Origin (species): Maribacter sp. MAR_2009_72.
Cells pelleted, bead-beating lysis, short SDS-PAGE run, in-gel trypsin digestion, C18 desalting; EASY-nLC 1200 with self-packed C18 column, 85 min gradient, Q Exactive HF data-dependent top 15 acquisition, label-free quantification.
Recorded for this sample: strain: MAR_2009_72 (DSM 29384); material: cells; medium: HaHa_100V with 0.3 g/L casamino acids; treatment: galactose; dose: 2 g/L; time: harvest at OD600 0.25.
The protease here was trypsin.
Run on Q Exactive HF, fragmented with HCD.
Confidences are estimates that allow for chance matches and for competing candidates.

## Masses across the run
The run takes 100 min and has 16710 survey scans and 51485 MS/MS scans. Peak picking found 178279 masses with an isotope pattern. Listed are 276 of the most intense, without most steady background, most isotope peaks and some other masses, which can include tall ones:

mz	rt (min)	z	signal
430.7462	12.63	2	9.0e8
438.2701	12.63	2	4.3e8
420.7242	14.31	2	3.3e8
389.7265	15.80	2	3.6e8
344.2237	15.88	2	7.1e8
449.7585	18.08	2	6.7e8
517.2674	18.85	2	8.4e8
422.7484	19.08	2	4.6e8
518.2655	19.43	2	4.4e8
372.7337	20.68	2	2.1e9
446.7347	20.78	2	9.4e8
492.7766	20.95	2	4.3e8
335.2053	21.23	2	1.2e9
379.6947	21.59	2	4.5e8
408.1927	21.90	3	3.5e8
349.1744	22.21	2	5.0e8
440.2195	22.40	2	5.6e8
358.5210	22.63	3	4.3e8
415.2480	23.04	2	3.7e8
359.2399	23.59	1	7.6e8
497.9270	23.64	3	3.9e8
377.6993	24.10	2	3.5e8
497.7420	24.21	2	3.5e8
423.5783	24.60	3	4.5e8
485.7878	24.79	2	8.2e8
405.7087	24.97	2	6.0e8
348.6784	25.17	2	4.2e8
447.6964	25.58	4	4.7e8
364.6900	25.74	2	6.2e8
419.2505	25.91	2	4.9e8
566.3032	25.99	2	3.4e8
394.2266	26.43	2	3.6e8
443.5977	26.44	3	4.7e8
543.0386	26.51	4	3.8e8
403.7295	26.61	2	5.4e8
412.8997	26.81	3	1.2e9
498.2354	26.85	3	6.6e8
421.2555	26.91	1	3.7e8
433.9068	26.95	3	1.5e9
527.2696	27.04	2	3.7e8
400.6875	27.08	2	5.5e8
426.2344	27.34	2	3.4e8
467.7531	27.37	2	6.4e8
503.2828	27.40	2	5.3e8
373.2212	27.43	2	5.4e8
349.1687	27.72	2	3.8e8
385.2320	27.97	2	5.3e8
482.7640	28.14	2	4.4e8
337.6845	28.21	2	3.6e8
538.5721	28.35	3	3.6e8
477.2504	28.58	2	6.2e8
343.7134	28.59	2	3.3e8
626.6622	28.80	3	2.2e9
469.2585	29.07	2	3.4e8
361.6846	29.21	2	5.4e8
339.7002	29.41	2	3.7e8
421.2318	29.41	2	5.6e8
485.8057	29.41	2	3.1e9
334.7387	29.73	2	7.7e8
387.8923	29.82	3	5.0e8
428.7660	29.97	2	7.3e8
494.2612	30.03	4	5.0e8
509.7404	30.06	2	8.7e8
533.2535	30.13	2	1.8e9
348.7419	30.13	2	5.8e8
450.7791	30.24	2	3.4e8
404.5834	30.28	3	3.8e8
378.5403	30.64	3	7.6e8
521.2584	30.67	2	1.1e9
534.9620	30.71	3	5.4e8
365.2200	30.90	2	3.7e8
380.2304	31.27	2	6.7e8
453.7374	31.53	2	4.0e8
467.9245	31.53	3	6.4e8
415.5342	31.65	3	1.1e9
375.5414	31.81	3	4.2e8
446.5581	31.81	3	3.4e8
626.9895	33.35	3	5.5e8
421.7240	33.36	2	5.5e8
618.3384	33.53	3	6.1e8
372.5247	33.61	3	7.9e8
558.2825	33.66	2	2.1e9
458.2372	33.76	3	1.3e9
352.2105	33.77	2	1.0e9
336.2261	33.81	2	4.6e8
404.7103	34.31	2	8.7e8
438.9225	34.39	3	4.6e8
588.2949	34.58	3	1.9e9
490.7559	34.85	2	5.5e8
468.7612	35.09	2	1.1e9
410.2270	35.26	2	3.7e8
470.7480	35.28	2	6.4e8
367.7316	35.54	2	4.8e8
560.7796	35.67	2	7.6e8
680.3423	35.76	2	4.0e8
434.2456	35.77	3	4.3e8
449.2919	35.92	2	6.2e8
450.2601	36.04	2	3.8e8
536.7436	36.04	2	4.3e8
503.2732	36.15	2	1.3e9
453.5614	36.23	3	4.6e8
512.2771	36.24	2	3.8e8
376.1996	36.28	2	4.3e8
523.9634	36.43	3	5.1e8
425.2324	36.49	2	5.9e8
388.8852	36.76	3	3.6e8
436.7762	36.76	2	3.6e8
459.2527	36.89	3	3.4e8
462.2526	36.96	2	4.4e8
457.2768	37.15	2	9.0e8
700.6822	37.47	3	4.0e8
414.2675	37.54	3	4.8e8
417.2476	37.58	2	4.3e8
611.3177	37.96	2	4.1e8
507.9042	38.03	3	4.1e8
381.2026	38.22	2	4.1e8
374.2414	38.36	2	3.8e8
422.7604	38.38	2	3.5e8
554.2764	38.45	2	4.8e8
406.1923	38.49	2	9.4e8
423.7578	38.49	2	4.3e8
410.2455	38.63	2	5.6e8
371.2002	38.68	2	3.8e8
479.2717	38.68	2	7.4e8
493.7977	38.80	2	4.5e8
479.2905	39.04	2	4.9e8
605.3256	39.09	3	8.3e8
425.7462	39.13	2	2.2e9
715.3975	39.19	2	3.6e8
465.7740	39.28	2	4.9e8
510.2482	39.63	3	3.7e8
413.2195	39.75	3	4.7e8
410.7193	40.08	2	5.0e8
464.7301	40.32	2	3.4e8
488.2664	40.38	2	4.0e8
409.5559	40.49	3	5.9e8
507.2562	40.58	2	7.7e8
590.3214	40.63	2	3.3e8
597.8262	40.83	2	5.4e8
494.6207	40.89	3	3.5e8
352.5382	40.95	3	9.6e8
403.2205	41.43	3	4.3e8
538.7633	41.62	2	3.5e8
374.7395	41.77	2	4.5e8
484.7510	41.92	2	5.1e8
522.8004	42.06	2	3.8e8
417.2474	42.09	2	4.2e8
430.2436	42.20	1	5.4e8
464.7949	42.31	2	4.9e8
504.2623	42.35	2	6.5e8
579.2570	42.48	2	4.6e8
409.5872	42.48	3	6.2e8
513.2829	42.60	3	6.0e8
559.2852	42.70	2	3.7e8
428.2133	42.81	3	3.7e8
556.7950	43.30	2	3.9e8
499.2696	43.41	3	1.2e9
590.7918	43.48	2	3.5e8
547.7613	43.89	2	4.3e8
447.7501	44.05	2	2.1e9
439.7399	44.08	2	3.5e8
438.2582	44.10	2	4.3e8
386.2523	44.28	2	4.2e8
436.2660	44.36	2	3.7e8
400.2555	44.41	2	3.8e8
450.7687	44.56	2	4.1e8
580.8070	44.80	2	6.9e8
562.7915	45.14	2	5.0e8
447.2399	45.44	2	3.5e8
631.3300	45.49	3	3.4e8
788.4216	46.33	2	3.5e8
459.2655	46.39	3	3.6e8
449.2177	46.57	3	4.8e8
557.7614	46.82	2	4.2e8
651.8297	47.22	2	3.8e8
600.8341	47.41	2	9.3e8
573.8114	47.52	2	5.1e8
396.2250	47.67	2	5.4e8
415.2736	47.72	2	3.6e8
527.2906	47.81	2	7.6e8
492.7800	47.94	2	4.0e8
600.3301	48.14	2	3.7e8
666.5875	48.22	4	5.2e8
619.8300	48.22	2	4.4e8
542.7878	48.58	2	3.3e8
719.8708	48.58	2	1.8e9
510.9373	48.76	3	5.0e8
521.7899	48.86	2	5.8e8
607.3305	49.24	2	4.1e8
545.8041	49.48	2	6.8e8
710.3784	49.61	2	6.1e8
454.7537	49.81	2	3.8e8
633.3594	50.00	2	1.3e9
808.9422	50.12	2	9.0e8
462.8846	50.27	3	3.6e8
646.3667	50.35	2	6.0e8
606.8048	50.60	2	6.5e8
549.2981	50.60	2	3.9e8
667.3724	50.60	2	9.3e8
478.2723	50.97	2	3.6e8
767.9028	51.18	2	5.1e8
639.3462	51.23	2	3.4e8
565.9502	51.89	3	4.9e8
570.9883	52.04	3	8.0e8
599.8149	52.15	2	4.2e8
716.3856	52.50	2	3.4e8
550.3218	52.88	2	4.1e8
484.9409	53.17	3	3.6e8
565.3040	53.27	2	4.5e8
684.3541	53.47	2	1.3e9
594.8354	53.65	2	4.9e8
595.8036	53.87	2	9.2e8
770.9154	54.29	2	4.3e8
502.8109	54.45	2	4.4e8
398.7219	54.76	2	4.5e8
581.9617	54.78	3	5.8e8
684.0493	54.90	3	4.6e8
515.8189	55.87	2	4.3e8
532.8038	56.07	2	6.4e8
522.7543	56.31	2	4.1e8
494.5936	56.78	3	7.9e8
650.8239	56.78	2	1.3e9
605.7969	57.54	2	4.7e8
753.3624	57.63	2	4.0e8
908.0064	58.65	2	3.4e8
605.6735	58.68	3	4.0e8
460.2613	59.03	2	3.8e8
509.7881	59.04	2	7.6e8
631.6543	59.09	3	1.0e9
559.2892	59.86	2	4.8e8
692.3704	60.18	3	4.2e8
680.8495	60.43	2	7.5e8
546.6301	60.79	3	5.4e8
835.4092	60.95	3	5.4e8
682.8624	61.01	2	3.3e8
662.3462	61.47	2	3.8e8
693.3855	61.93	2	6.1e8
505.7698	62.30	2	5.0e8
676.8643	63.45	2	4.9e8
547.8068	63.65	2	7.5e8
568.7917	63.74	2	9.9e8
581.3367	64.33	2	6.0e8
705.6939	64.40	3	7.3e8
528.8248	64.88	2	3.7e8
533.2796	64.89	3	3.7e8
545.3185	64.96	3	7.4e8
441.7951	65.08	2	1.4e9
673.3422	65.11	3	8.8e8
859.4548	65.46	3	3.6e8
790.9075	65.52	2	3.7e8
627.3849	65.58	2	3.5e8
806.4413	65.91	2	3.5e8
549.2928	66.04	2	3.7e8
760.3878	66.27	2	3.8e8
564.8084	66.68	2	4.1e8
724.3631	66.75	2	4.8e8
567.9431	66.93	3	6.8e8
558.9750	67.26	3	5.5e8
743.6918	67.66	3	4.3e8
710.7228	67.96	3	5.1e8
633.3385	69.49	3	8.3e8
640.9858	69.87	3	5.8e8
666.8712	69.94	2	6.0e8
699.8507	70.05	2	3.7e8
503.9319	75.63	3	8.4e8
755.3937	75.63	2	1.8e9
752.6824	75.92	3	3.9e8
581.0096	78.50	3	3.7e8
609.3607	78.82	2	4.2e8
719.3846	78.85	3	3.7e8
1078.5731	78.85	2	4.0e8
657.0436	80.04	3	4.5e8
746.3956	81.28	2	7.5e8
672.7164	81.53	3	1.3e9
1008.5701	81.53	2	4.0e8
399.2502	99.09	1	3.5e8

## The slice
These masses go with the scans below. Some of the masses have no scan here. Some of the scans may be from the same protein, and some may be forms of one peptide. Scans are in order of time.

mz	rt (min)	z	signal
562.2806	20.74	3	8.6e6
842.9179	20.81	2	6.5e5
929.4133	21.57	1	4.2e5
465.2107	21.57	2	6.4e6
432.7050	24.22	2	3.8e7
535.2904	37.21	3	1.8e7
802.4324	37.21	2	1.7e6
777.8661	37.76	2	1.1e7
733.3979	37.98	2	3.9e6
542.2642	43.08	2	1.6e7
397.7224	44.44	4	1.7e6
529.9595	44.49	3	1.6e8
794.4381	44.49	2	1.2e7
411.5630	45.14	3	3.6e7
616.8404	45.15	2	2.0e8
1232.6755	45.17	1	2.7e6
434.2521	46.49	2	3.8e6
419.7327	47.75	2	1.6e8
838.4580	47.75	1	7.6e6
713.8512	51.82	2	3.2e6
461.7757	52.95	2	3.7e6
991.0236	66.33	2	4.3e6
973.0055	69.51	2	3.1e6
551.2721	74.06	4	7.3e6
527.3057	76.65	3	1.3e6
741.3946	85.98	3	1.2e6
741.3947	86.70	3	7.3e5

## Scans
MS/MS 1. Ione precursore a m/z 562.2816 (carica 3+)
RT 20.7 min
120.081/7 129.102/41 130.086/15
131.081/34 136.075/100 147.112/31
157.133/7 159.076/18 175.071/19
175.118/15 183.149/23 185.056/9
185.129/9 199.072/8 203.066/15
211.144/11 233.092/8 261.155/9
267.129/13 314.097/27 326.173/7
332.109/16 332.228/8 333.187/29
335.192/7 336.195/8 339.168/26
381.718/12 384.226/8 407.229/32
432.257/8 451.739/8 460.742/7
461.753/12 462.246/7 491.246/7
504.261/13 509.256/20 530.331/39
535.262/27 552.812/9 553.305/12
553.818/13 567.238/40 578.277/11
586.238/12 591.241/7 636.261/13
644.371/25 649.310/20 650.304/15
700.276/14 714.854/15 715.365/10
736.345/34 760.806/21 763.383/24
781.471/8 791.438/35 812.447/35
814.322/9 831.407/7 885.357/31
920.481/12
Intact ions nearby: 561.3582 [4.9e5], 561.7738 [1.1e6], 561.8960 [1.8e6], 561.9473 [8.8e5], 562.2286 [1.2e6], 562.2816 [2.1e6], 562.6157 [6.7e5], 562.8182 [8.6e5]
Putative IDs:
1. SAPIQSHNISASGATDK isolated at M+1: fairly confident, 90%
Peaks accounted for: 129.102: y1-H2O; 130.086: y1-NH3; 131.081: a2; 147.112: y1; 159.076: b2; 491.246: y5; 509.256: b10-H2O++; 578.277: y6; 649.310: y7; 714.854: y14++; 736.345: y8; 763.383: y15++

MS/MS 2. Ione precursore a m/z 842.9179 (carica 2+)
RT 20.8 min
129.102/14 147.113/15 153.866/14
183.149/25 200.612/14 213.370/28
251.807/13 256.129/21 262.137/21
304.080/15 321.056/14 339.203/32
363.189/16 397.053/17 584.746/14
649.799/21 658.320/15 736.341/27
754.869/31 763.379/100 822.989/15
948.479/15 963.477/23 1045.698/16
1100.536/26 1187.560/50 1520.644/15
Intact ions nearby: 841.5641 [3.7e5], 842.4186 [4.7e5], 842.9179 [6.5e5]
Putative IDs:
1. SAPIQSHNISASGATDK isolated at M+1: confident, 99%
Peaks accounted for: 129.102: y1-H2O; 147.113: y1; 256.129: b3; 262.137: y2; 339.203: int(PIQ); 363.189: y3; 649.799: y13-NH3++; 658.320: y13++; 736.341: y8; 754.869: y15-NH3++; 763.379: y15++; 948.479: b9; 963.477: y10; 1100.536: y11; 1187.560: y12

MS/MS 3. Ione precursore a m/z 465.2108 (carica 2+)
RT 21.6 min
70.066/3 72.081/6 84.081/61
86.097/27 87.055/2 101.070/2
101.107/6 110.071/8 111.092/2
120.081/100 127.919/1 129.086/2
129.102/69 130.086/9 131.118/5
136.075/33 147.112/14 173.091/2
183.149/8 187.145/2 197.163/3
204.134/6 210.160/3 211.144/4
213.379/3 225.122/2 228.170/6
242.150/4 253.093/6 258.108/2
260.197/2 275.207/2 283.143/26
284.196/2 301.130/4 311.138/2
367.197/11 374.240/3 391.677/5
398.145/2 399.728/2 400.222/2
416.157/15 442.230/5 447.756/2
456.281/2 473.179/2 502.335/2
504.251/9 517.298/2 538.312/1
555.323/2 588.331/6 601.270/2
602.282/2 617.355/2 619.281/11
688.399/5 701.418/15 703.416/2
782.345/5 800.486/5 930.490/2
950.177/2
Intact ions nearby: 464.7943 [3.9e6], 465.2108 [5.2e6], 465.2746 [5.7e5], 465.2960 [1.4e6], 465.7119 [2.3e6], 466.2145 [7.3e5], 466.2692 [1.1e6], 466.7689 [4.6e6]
Putative IDs:
1. FYDHYGK: confident, 99%
Peaks accounted for: 84.081: imm(K-NH3); 101.107: imm(K); 110.071: imm(H); 120.081: imm(F); 129.102: y1-H2O; 130.086: y1-NH3; 136.075: imm(Y); 147.112: y1; 204.134: y2; 253.093: int(DH); 283.143: a2; 301.130: int(HY); 311.138: b2; 367.197: y3; 391.677: y6++; 416.157: int(YDH); 473.179: int(DHYG); 504.251: y4; 601.270: y5-H2O; 619.281: y5; 782.345: y6

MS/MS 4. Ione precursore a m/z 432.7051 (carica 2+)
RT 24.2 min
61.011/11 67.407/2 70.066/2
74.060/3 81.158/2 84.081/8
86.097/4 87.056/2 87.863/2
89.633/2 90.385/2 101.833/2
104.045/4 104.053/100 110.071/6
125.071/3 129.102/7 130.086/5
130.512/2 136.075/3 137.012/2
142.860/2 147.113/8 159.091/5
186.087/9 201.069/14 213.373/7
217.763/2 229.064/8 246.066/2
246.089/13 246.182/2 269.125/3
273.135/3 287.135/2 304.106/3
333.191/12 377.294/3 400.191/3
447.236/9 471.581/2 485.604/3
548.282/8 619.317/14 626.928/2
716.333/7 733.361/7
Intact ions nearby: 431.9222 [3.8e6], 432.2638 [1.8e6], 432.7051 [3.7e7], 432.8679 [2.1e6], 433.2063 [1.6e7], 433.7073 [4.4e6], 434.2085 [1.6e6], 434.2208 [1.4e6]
Putative IDs:
1. MNATNWK: confident, 99%
Peaks accounted for: 74.060: imm(T); 84.081: imm(K-NH3); 87.056: imm(N); 104.053: imm(M); 129.102: y1-H2O; 130.086: y1-NH3; 147.113: y1; 159.091: imm(W); 186.087: int(NA); 229.064: b2-NH3; 246.089: b2; 269.125: int(NAT-H2O); 287.135: int(NAT); 333.191: y2; 447.236: y3; 548.282: y4; 619.317: y5; 716.333: y6-NH3; 733.361: y6

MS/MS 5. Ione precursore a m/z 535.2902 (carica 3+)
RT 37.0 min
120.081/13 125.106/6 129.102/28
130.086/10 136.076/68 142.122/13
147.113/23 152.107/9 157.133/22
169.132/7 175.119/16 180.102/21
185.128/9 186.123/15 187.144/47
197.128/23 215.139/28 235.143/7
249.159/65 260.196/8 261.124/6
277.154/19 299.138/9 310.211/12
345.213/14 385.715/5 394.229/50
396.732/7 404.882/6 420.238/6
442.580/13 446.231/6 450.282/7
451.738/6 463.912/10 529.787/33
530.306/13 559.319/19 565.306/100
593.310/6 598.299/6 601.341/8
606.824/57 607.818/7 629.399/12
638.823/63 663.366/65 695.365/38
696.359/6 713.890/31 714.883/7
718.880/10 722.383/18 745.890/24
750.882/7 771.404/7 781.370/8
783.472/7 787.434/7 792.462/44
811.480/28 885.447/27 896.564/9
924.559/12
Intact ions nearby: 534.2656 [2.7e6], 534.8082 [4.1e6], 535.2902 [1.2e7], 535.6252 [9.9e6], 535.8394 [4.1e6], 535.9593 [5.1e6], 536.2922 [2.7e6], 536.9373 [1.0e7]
Putative IDs:
1. LTLM[+15.9949]AGVDQSQLRR: confident, 99%
Peaks accounted for: 175.119: y1; 187.144: a2; 197.128: b2-H2O; 215.139: b2; 310.211: b3-H2O; 385.715: y6-NH3++; 394.229: y6++; 451.738: y7++; 463.912: y12+++; 529.787: y9++; 565.306: y10++; 606.824: y11-CH4SO++; 638.823: y11++; 663.366: y12-CH4SO++; 695.365: y12++; 713.890: y13-CH4SO++; 745.890: y13++; 885.447: y7-NH3

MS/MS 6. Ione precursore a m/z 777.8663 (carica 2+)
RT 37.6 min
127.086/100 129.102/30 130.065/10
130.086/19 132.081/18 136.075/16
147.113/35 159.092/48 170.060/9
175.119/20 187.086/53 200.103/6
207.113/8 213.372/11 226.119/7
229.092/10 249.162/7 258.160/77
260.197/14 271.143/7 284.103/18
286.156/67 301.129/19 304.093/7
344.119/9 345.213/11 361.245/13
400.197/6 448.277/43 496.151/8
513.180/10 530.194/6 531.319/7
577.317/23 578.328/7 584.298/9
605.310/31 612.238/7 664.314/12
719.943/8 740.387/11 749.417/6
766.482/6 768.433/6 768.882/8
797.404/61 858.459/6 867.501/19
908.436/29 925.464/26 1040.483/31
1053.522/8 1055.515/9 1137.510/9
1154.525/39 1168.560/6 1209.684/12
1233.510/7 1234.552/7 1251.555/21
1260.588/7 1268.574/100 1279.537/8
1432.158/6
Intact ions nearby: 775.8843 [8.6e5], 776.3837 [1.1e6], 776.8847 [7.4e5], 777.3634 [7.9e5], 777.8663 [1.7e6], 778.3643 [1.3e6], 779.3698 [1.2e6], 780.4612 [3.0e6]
Putative IDs:
1. VWNNDQGYESTIK isolated at M+1: confident, 99%
Peaks accounted for: 129.102: y1-H2O; 130.086: y1-NH3; 136.075: imm(Y); 147.113: y1; 159.092: imm(W); 229.092: int(NN); 258.160: a2; 260.197: y2; 286.156: b2; 301.129: int(WN); 344.119: int(NND); 361.245: y3; 400.197: b3; 448.277: y4; 577.317: y5; 612.238: b5-NH3; 740.387: y6; 797.404: y7; 908.436: y8-NH3; 925.464: y8; 1040.483: y9; 1137.510: y10-NH3; 1154.525: y10; 1251.555: y11-NH3; 1268.574: y11

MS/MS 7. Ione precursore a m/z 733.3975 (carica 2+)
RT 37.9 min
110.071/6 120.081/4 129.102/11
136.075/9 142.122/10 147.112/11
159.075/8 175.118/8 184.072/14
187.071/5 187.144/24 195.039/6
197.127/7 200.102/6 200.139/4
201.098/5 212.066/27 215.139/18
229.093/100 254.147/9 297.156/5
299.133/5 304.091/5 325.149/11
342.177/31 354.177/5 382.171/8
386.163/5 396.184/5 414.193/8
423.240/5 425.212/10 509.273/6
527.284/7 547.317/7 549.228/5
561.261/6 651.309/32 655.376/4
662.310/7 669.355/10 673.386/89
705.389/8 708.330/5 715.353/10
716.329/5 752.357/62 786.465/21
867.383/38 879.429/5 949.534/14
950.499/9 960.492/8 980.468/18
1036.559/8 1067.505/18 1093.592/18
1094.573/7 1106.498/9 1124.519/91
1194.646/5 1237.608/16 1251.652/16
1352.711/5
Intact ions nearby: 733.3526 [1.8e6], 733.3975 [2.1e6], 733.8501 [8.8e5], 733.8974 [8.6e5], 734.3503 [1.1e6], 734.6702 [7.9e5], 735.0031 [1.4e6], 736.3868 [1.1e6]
Putative IDs:
1. ITGTGSYIPSQTIK: confident, 99%
Peaks accounted for: 129.102: y1-H2O; 136.075: imm(Y); 147.112: y1; 187.144: a2; 197.127: b2-H2O; 215.139: b2; 254.147: b3-H2O; 527.284: int(PSQTI); 655.376: y6-H2O; 662.310: b7-H2O; 673.386: y6; 786.465: y7; 949.534: y8; 1036.559: y9; 1093.592: y10; 1194.646: y11; 1251.652: y12; 1352.711: y13

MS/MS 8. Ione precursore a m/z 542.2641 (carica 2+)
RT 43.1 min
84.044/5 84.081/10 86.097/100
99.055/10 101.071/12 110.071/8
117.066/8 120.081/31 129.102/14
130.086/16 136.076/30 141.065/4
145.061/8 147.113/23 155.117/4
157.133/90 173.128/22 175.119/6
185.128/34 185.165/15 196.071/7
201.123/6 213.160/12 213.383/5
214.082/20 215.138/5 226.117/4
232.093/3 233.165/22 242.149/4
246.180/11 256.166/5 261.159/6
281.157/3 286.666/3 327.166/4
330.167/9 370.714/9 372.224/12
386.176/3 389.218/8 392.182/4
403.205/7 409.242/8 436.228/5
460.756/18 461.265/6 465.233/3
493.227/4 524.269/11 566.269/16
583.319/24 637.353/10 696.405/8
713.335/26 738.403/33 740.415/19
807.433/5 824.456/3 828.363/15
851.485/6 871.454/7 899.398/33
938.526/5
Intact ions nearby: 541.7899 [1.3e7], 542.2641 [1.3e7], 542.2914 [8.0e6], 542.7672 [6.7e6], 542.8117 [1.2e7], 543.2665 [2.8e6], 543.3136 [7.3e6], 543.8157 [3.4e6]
Putative IDs:
1. AIADFYNNR: confident, 99%
Peaks accounted for: 86.097: imm(L/I); 120.081: imm(F); 136.076: imm(Y); 157.133: a2; 175.119: y1; 185.128: b2; 256.166: b3; 386.176: y3-NH3; 403.205: y3; 566.269: y4; 713.335: y5; 828.363: y6; 899.398: y7
Looks chimeric with: GSSLTLDYVK, charge 2, m/z 541.79; its peaks: 145.061: b2; 147.113: y1; 232.093: b3; 246.180: y2; 409.242: y3; 524.269: y4; 637.353: y5; 738.403: y6; 851.485: y7; 938.526: y8

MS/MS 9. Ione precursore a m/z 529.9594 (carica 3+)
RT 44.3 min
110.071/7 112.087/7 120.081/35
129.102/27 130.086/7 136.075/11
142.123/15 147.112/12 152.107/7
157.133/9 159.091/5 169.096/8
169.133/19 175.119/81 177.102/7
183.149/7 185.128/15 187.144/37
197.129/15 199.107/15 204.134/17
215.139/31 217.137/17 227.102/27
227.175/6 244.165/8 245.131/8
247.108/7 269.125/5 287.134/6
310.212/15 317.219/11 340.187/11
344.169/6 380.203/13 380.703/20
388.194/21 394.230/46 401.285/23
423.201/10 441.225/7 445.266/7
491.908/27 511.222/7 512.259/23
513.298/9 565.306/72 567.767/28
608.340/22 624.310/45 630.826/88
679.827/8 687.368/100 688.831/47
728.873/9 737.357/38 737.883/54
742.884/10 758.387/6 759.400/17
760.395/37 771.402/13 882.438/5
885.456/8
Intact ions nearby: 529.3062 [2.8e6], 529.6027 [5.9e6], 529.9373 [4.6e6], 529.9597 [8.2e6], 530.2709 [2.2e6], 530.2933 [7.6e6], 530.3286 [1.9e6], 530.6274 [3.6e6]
Relative to scan 5, this peptide measures about 15.99 Da lighter. Recurring here: scan 5's b2, y1, y6++ and y10++. Moved by the same mass, divided by the ion's charge: scan 5's y11++ to 630.826, y12++ to 687.368.
Putative IDs:
1. LTLMAGVDQSQLRR: fairly confident, 90%
Peaks accounted for: 112.087: imm(R-NH3); 175.119: y1; 187.144: a2; 197.129: b2-H2O; 215.139: b2; 217.137: int(LM-CO); 245.131: int(LM); 310.212: b3-H2O; 394.230: y6++; 565.306: y10++; 630.826: y11++; 687.368: y12++; 885.456: y7-NH3

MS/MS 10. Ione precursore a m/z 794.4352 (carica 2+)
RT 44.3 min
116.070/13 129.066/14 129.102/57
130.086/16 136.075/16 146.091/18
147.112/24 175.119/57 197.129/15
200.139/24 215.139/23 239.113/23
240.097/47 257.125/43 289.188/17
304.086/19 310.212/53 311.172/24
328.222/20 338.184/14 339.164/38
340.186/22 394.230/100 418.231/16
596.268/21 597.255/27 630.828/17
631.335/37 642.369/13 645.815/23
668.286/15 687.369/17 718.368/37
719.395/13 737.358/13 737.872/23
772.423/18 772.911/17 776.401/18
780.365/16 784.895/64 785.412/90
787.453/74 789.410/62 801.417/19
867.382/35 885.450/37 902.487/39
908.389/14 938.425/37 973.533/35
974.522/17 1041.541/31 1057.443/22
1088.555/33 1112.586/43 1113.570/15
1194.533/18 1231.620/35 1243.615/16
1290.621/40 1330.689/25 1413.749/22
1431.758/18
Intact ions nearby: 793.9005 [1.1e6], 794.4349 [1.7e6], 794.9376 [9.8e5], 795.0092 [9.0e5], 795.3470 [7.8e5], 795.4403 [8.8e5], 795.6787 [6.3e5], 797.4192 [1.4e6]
Same neutral mass as scan 9, in a different charge state and at about the same time. The peaks in common include scan 9's b2, y1, y11++ and y12++.
Putative IDs:
1. LTLMAGVDQSQLRR: fairly confident, 90%
Peaks accounted for: 175.119: y1; 197.129: b2-H2O; 215.139: b2; 310.212: b3-H2O; 328.222: b3; 630.828: y11++; 642.369: y5-NH3; 687.369: y12++; 787.453: y6; 801.417: b8; 885.450: y7-NH3; 902.487: y7; 1041.541: y9-NH3; 1112.586: y10-NH3; 1243.615: y11-NH3; 1413.749: b13

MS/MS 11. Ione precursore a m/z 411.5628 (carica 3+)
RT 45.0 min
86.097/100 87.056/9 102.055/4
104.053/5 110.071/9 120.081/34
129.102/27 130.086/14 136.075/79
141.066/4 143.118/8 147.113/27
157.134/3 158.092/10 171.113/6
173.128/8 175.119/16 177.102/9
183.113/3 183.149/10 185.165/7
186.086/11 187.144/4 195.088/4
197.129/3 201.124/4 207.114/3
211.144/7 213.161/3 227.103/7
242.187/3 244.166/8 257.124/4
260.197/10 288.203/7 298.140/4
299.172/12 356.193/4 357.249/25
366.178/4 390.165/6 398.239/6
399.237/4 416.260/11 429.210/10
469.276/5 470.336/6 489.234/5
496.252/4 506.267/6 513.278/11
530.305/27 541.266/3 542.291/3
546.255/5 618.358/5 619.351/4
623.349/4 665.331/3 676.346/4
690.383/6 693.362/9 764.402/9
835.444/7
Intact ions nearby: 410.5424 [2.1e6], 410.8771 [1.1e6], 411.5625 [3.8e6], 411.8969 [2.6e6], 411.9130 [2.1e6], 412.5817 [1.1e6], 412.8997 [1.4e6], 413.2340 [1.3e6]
Putative IDs:
1. NAIVAAYNQLR: confident, 99%
Peaks accounted for: 86.097: imm(L/I); 87.056: a1; 136.075: imm(Y); 143.118: int(VA-CO); 158.092: a2; 171.113: int(VA); 175.119: y1; 185.165: int(IV-CO); 186.086: b2; 213.161: int(IV); 288.203: y2; 299.172: b3; 356.193: int(NQL); 398.239: b4; 399.237: y3-NH3; 416.260: y3; 469.276: b5; 513.278: y4-NH3; 530.305: y4; 676.346: y5-NH3; 693.362: y5; 764.402: y6; 835.444: y7

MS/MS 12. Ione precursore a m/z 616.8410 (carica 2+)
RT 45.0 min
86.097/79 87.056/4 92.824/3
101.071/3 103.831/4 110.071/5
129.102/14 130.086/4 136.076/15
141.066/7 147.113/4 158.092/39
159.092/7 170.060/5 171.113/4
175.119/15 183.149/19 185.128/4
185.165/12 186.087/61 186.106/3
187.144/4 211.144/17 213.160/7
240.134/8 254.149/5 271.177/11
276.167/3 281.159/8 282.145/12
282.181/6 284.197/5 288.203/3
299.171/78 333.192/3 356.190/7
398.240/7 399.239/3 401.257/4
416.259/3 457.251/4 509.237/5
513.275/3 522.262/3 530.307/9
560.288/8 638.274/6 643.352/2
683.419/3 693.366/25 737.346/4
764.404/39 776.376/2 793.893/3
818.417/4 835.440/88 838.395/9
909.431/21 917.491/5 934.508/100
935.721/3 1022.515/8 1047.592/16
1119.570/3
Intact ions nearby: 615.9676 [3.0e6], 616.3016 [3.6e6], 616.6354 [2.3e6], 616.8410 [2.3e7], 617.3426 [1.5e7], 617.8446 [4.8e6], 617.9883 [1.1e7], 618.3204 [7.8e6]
Same neutral mass as scan 11, at another charge and at about the same time. Recurring here: scan 11's b4, y1, y2, y3, y4, y5, y6 and y7.
Putative IDs:
1. NAIVAAYNQLR: confident, 99%
Peaks accounted for: 86.097: imm(L/I); 87.056: a1; 101.071: imm(Q); 136.076: imm(Y); 158.092: a2; 171.113: int(VA); 175.119: y1; 185.128: int(AI); 185.165: int(IV-CO); 186.087: b2; 213.160: int(IV); 271.177: a3; 281.159: b3-H2O; 282.145: b3-NH3; 284.197: int(AIV); 288.203: y2; 299.171: b3; 356.190: int(NQL); 398.240: b4; 399.239: y3-NH3; 416.259: y3; 513.275: y4-NH3; 530.307: y4; 693.366: y5; 764.404: y6; 818.417: y7-NH3; 835.440: y7; 917.491: y8-NH3; 934.508: y8; 1047.592: y9

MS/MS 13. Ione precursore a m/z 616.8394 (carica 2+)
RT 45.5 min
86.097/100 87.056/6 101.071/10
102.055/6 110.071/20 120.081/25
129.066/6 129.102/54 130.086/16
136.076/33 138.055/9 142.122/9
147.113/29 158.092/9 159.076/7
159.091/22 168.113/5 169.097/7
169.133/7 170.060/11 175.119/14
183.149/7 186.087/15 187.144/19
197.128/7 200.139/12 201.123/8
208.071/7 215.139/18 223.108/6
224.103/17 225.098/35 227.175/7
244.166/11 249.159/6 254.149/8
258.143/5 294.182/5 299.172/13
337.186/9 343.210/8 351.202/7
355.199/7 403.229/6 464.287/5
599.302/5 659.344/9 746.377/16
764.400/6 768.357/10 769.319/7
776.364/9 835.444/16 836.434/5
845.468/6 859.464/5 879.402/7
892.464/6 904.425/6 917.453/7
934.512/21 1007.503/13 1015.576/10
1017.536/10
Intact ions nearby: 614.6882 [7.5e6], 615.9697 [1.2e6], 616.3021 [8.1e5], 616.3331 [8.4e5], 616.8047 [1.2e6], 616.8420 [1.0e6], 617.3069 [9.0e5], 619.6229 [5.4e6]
Putative IDs:
1. LTGTISGWTAPK isolated at M+1: fairly confident, 90%
Peaks accounted for: 86.097: imm(L/I); 129.102: y1-H2O; 130.086: y1-NH3; 147.113: y1; 159.091: imm(W); 187.144: a2; 197.128: b2-H2O; 215.139: b2; 244.166: y2; 254.149: b3-H2O; 258.143: int(ISG); 355.199: b4-H2O; 659.344: y6; 746.377: y7; 859.464: y8; 1017.536: y10
Looks chimeric with: NAIVAAYNQLR, charge 2, m/z 616.84; its peaks: 175.119: y1; 186.087: b2; 299.172: b3; 764.400: y6; 835.444: y7; 934.512: y8

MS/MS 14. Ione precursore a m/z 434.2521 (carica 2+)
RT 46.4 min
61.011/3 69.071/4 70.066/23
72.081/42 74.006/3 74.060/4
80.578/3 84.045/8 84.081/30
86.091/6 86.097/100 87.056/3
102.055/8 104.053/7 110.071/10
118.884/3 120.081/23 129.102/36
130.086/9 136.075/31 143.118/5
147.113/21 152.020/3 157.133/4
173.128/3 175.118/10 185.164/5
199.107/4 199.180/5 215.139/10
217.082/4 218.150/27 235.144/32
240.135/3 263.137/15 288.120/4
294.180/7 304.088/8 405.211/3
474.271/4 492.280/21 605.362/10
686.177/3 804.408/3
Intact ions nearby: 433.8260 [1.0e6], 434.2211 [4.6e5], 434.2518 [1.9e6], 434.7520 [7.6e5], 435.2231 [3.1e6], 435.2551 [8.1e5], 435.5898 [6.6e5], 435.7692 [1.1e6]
Putative IDs:
1. VYIPTFK: leaning, 65%
Peaks accounted for: 70.066: imm(P); 72.081: imm(V); 74.060: imm(T); 84.081: imm(K-NH3); 86.097: imm(L/I); 120.081: imm(F); 129.102: y1-H2O; 130.086: y1-NH3; 136.075: imm(Y); 147.113: y1; 199.107: int(PT); 235.144: a2; 263.137: b2; 294.180: y2; 474.271: y4-H2O; 492.280: y4; 605.362: y5

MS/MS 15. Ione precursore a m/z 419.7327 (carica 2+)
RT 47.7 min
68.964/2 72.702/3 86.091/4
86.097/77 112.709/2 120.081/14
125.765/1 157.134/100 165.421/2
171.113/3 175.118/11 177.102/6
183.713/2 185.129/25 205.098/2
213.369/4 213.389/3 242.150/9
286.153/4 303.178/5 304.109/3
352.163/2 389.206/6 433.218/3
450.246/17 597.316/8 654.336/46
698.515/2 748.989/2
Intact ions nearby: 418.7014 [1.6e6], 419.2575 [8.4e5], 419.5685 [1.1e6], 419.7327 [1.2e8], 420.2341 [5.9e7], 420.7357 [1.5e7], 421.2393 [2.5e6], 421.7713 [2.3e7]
Putative IDs:
1. ALGFFQR: confident, 99%
Peaks accounted for: 86.097: imm(L/I); 120.081: imm(F); 157.134: a2; 171.113: int(LG); 175.118: y1; 177.102: int(GF-CO); 185.129: b2; 205.098: int(GF); 242.150: b3; 286.153: y2-NH3; 303.178: y2; 352.163: int(GFF); 433.218: y3-NH3; 450.246: y3; 597.316: y4; 654.336: y5

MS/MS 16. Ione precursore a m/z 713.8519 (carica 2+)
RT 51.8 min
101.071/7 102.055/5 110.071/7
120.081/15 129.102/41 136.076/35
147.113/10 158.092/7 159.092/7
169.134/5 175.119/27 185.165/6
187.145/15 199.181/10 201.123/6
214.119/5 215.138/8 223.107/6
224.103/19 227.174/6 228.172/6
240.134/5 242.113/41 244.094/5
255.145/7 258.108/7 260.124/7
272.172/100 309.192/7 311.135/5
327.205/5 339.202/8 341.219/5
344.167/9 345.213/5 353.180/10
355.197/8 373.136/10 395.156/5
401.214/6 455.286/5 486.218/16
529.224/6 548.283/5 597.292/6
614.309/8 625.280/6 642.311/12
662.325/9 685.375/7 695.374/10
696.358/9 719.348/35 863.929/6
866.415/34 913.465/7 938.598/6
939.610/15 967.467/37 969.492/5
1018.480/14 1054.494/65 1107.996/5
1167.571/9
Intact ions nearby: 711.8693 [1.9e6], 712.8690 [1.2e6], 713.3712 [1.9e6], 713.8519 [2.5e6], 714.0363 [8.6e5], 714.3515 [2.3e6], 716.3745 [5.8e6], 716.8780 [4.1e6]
Putative IDs:
1. GTTLSTFGNFEPR: confident, 99%
Peaks accounted for: 102.055: imm(E); 120.081: imm(F); 158.092: y1-NH3; 175.119: y1; 187.145: int(TL-CO); 201.123: int(LS); 215.138: int(TL); 242.113: b3-H2O; 255.145: y2-NH3; 260.124: b3; 272.172: y2; 355.197: b4-H2O; 401.214: y3; 548.283: y4; 662.325: y5; 719.348: y6; 866.415: y7; 967.467: y8; 1054.494: y9; 1167.571: y10

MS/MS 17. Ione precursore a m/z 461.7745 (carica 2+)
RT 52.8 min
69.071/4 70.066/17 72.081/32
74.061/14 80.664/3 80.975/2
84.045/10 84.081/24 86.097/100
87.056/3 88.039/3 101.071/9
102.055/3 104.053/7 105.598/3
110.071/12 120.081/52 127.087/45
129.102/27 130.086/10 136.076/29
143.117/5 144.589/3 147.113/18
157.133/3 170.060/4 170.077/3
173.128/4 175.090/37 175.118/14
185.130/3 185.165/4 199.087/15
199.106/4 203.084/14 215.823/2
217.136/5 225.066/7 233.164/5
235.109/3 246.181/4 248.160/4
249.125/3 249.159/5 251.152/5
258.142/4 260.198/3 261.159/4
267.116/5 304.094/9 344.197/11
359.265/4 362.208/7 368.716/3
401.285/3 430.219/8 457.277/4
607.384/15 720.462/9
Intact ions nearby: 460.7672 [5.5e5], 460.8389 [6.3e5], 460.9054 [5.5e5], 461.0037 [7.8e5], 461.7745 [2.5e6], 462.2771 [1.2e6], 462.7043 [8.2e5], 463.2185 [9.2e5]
Putative IDs:
1. AMIFTIVK: leaning, 80%
Peaks accounted for: 72.081: imm(V); 74.061: imm(T); 84.081: imm(K-NH3); 86.097: imm(L/I); 104.053: imm(M); 120.081: imm(F); 129.102: y1-H2O; 130.086: y1-NH3; 147.113: y1; 175.090: a2; 203.084: b2; 233.164: int(IF-CO); 246.181: y2; 249.125: int(FT); 261.159: int(IF); 344.197: int(IFT-H2O); 359.265: y3; 362.208: int(IFT); 607.384: y5; 720.462: y6

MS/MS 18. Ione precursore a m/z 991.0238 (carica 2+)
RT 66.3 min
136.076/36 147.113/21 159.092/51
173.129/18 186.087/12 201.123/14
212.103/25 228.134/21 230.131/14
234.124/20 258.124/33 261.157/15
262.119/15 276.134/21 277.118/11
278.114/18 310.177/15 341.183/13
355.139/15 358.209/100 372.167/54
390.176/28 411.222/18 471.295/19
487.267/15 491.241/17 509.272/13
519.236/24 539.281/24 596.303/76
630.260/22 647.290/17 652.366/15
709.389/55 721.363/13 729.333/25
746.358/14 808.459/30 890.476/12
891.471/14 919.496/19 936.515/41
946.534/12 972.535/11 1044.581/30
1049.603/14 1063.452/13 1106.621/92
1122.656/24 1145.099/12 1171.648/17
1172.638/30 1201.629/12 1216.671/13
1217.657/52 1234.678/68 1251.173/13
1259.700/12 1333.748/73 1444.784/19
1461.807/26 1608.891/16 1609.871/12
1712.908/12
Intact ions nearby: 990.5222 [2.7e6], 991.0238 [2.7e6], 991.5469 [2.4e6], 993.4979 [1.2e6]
Putative IDs:
1. WANFQVQGIQVLGGATYK isolated at M+1: confident, 99%
Peaks accounted for: 136.076: imm(Y); 147.113: y1; 159.092: imm(W); 186.087: int(AN); 228.134: int(QV); 230.131: a2; 234.124: int(NF-CO); 258.124: b2; 262.119: int(NF); 276.134: int(FQ); 310.177: y2; 355.139: b3-NH3; 372.167: b3; 390.176: int(NFQ); 411.222: y3; 491.241: a4; 519.236: b4; 539.281: y5; 596.303: y6; 647.290: b5; 709.389: y7; 729.333: b6-NH3; 746.358: b6; 808.459: y8; 919.496: y9-NH3; 936.515: y9; 1049.603: y10; 1106.621: y11; 1216.671: y12-H2O; 1217.657: y12-NH3; 1234.678: y12; 1333.748: y13; 1444.784: y14-NH3; 1461.807: y14

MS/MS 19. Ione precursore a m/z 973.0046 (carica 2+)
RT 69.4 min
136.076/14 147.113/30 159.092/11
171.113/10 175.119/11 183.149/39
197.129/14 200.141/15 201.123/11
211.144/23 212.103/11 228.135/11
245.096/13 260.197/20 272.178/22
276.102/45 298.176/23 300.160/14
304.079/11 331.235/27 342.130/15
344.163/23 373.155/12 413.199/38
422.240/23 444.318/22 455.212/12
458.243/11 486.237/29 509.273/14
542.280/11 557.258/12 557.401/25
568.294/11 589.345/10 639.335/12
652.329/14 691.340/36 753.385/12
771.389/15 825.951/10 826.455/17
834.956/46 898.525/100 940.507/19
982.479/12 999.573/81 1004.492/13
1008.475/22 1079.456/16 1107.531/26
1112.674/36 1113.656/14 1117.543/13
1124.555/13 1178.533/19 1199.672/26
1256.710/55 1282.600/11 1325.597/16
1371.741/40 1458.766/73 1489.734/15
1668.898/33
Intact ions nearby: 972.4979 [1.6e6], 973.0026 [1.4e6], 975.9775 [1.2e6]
Putative IDs: none found

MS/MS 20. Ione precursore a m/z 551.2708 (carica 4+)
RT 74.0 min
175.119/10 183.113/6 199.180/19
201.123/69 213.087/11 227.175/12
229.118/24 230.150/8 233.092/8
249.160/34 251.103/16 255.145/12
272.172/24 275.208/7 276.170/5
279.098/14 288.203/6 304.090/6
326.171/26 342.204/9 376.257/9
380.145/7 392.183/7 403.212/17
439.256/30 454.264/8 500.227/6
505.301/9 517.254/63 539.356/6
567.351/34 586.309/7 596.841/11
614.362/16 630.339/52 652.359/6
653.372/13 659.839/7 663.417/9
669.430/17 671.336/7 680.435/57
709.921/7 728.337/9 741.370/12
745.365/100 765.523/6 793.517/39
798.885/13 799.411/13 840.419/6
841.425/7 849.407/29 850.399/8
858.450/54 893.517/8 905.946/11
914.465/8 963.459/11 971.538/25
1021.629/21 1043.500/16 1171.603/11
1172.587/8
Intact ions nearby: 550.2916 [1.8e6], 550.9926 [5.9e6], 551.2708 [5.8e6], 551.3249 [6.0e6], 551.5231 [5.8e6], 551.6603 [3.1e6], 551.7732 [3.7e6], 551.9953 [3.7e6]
Putative IDs:
1. IYDLTDYFKEDFFETKK: confident, 99%
Peaks accounted for: 249.160: a2; 275.208: y2; 376.257: y3; 392.183: b3; 505.301: y4; 586.309: y9++; 652.359: y5; 659.839: y10++; 741.370: y11++; 798.885: y12++; 905.946: y14++; 914.465: y7; 963.459: y15++; 1043.500: y8; 1171.603: y9

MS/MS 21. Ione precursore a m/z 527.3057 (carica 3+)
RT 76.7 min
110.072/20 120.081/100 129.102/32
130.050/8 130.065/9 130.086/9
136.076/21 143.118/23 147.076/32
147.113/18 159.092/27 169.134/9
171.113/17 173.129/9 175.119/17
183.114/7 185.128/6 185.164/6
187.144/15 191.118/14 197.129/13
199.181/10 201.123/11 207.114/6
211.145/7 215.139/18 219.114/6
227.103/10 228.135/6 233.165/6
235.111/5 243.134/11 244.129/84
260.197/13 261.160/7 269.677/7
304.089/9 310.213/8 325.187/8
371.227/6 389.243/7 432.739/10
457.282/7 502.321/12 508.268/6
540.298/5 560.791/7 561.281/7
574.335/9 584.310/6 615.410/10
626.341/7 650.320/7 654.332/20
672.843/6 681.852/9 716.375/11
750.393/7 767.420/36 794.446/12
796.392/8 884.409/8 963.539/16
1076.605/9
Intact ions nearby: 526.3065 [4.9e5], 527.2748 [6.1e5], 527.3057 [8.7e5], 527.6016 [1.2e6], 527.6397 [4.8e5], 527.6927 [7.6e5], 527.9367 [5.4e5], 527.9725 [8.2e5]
Putative IDs:
1. LAFHANIPVLFLPQ: confident, 99%
Peaks accounted for: 110.072: imm(H); 120.081: imm(F); 130.050: y1-NH3; 147.076: y1; 169.134: int(PV-CO); 185.128: b2; 191.118: int(AF-CO); 197.129: int(PV); 211.145: int(IP); 219.114: int(AF); 227.103: y2-NH3; 228.135: int(NI); 233.165: int(LF-CO); 244.129: y2; 261.160: int(LF); 310.213: int(IPV); 325.187: int(NIP); 432.739: b8++; 457.282: int(PVLF); 540.298: b5; 626.341: a6; 654.332: b6; 750.393: b7-NH3; 767.420: b7; 963.539: b9

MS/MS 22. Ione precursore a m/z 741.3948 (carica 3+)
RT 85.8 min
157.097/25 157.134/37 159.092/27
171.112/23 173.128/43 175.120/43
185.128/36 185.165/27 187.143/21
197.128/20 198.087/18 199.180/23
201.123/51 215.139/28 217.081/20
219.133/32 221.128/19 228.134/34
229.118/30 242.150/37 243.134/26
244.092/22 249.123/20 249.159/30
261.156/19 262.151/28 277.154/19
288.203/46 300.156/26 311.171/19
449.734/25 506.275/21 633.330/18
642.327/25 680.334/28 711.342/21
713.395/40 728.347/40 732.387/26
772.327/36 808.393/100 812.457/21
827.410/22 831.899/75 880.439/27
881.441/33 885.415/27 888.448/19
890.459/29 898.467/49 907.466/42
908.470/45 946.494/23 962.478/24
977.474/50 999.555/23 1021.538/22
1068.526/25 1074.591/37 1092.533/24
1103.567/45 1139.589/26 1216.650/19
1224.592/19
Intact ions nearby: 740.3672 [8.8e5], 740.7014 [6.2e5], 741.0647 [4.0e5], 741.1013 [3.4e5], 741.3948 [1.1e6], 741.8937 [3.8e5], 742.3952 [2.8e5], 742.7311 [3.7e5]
Putative IDs:
1. QGTQALEVALQIISSFNTTSI isolated at M+1: tentative, 45%
Peaks accounted for: 201.123: y2-H2O; 219.133: y2; 711.342: b7-NH3; 728.347: b7; 827.410: b8; 880.439: b9-H2O; 881.441: b9-NH3; 898.467: b9; 1139.589: b11

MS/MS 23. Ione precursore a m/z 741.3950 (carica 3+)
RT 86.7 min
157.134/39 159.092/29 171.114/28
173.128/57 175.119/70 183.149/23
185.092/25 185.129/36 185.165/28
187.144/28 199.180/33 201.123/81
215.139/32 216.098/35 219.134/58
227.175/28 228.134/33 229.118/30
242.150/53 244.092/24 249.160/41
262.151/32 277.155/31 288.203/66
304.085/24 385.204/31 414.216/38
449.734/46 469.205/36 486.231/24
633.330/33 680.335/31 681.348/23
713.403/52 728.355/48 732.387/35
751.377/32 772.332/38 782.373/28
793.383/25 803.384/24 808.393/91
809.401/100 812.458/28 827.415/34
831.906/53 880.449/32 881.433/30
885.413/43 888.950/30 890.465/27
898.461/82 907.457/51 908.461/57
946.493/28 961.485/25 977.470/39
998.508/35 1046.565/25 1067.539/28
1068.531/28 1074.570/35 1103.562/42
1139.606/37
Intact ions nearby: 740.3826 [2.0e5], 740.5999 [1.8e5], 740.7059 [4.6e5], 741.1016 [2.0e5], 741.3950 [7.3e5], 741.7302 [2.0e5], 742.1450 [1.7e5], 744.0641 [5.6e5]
Putative IDs:
1. QGTQALEVALQIISSFNTTSI isolated at M+1: fairly confident, 85%
2. QGTQALEVALQIISSFN[+0.9840]TTSI: doubtful, 5%
A deamidated peptide is hard to tell from a heavier isotope of the unmodified one.
Peaks accounted for (first sequence): 201.123: y2-H2O; 219.134: y2; 469.205: b5-NH3; 486.231: b5; 728.355: b7; 827.415: b8; 880.449: b9-H2O; 881.433: b9-NH3; 898.461: b9; 1139.606: b11

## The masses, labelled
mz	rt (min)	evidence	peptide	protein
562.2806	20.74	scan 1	SAPIQSHNISASGATDK isolated at M+1	-
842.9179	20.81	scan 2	SAPIQSHNISASGATDK isolated at M+1	-
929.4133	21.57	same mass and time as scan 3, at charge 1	FYDHYGK	-
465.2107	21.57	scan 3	FYDHYGK	-
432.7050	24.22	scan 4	MNATNWK	-
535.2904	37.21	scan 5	LTLM[+15.9949]AGVDQSQLRR	-
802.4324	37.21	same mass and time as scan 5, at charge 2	LTLM[+15.9949]AGVDQSQLRR	-
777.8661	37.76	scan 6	VWNNDQGYESTIK isolated at M+1	-
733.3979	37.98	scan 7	ITGTGSYIPSQTIK	-
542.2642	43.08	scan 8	AIADFYNNR	-
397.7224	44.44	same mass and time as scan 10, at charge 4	LTLMAGVDQSQLRR	-
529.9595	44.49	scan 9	LTLMAGVDQSQLRR	-
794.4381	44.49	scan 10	LTLMAGVDQSQLRR	-
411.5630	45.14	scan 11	NAIVAAYNQLR	-
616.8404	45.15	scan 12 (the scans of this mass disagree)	NAIVAAYNQLR	-
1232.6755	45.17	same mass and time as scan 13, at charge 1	LTGTISGWTAPK isolated at M+1	-
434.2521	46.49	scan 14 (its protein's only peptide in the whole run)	VYIPTFK (uncertain)	ApaG protein (A0A1H4JFF6), if the peptide is right (rests on one peptide)
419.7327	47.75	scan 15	ALGFFQR	-
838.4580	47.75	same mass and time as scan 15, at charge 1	ALGFFQR	-
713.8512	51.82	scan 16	GTTLSTFGNFEPR	-
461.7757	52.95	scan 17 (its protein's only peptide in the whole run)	AMIFTIVK (uncertain)	xerC, if the peptide is right (rests on one peptide)
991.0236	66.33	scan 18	WANFQVQGIQVLGGATYK isolated at M+1	-
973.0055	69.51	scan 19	unknown	-
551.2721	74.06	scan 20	IYDLTDYFKEDFFETKK	-
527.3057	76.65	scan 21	LAFHANIPVLFLPQ	-
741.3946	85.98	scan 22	QGTQALEVALQIISSFNTTSI isolated at M+1 (only a guess)	-
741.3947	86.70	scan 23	QGTQALEVALQIISSFNTTSI isolated at M+1	-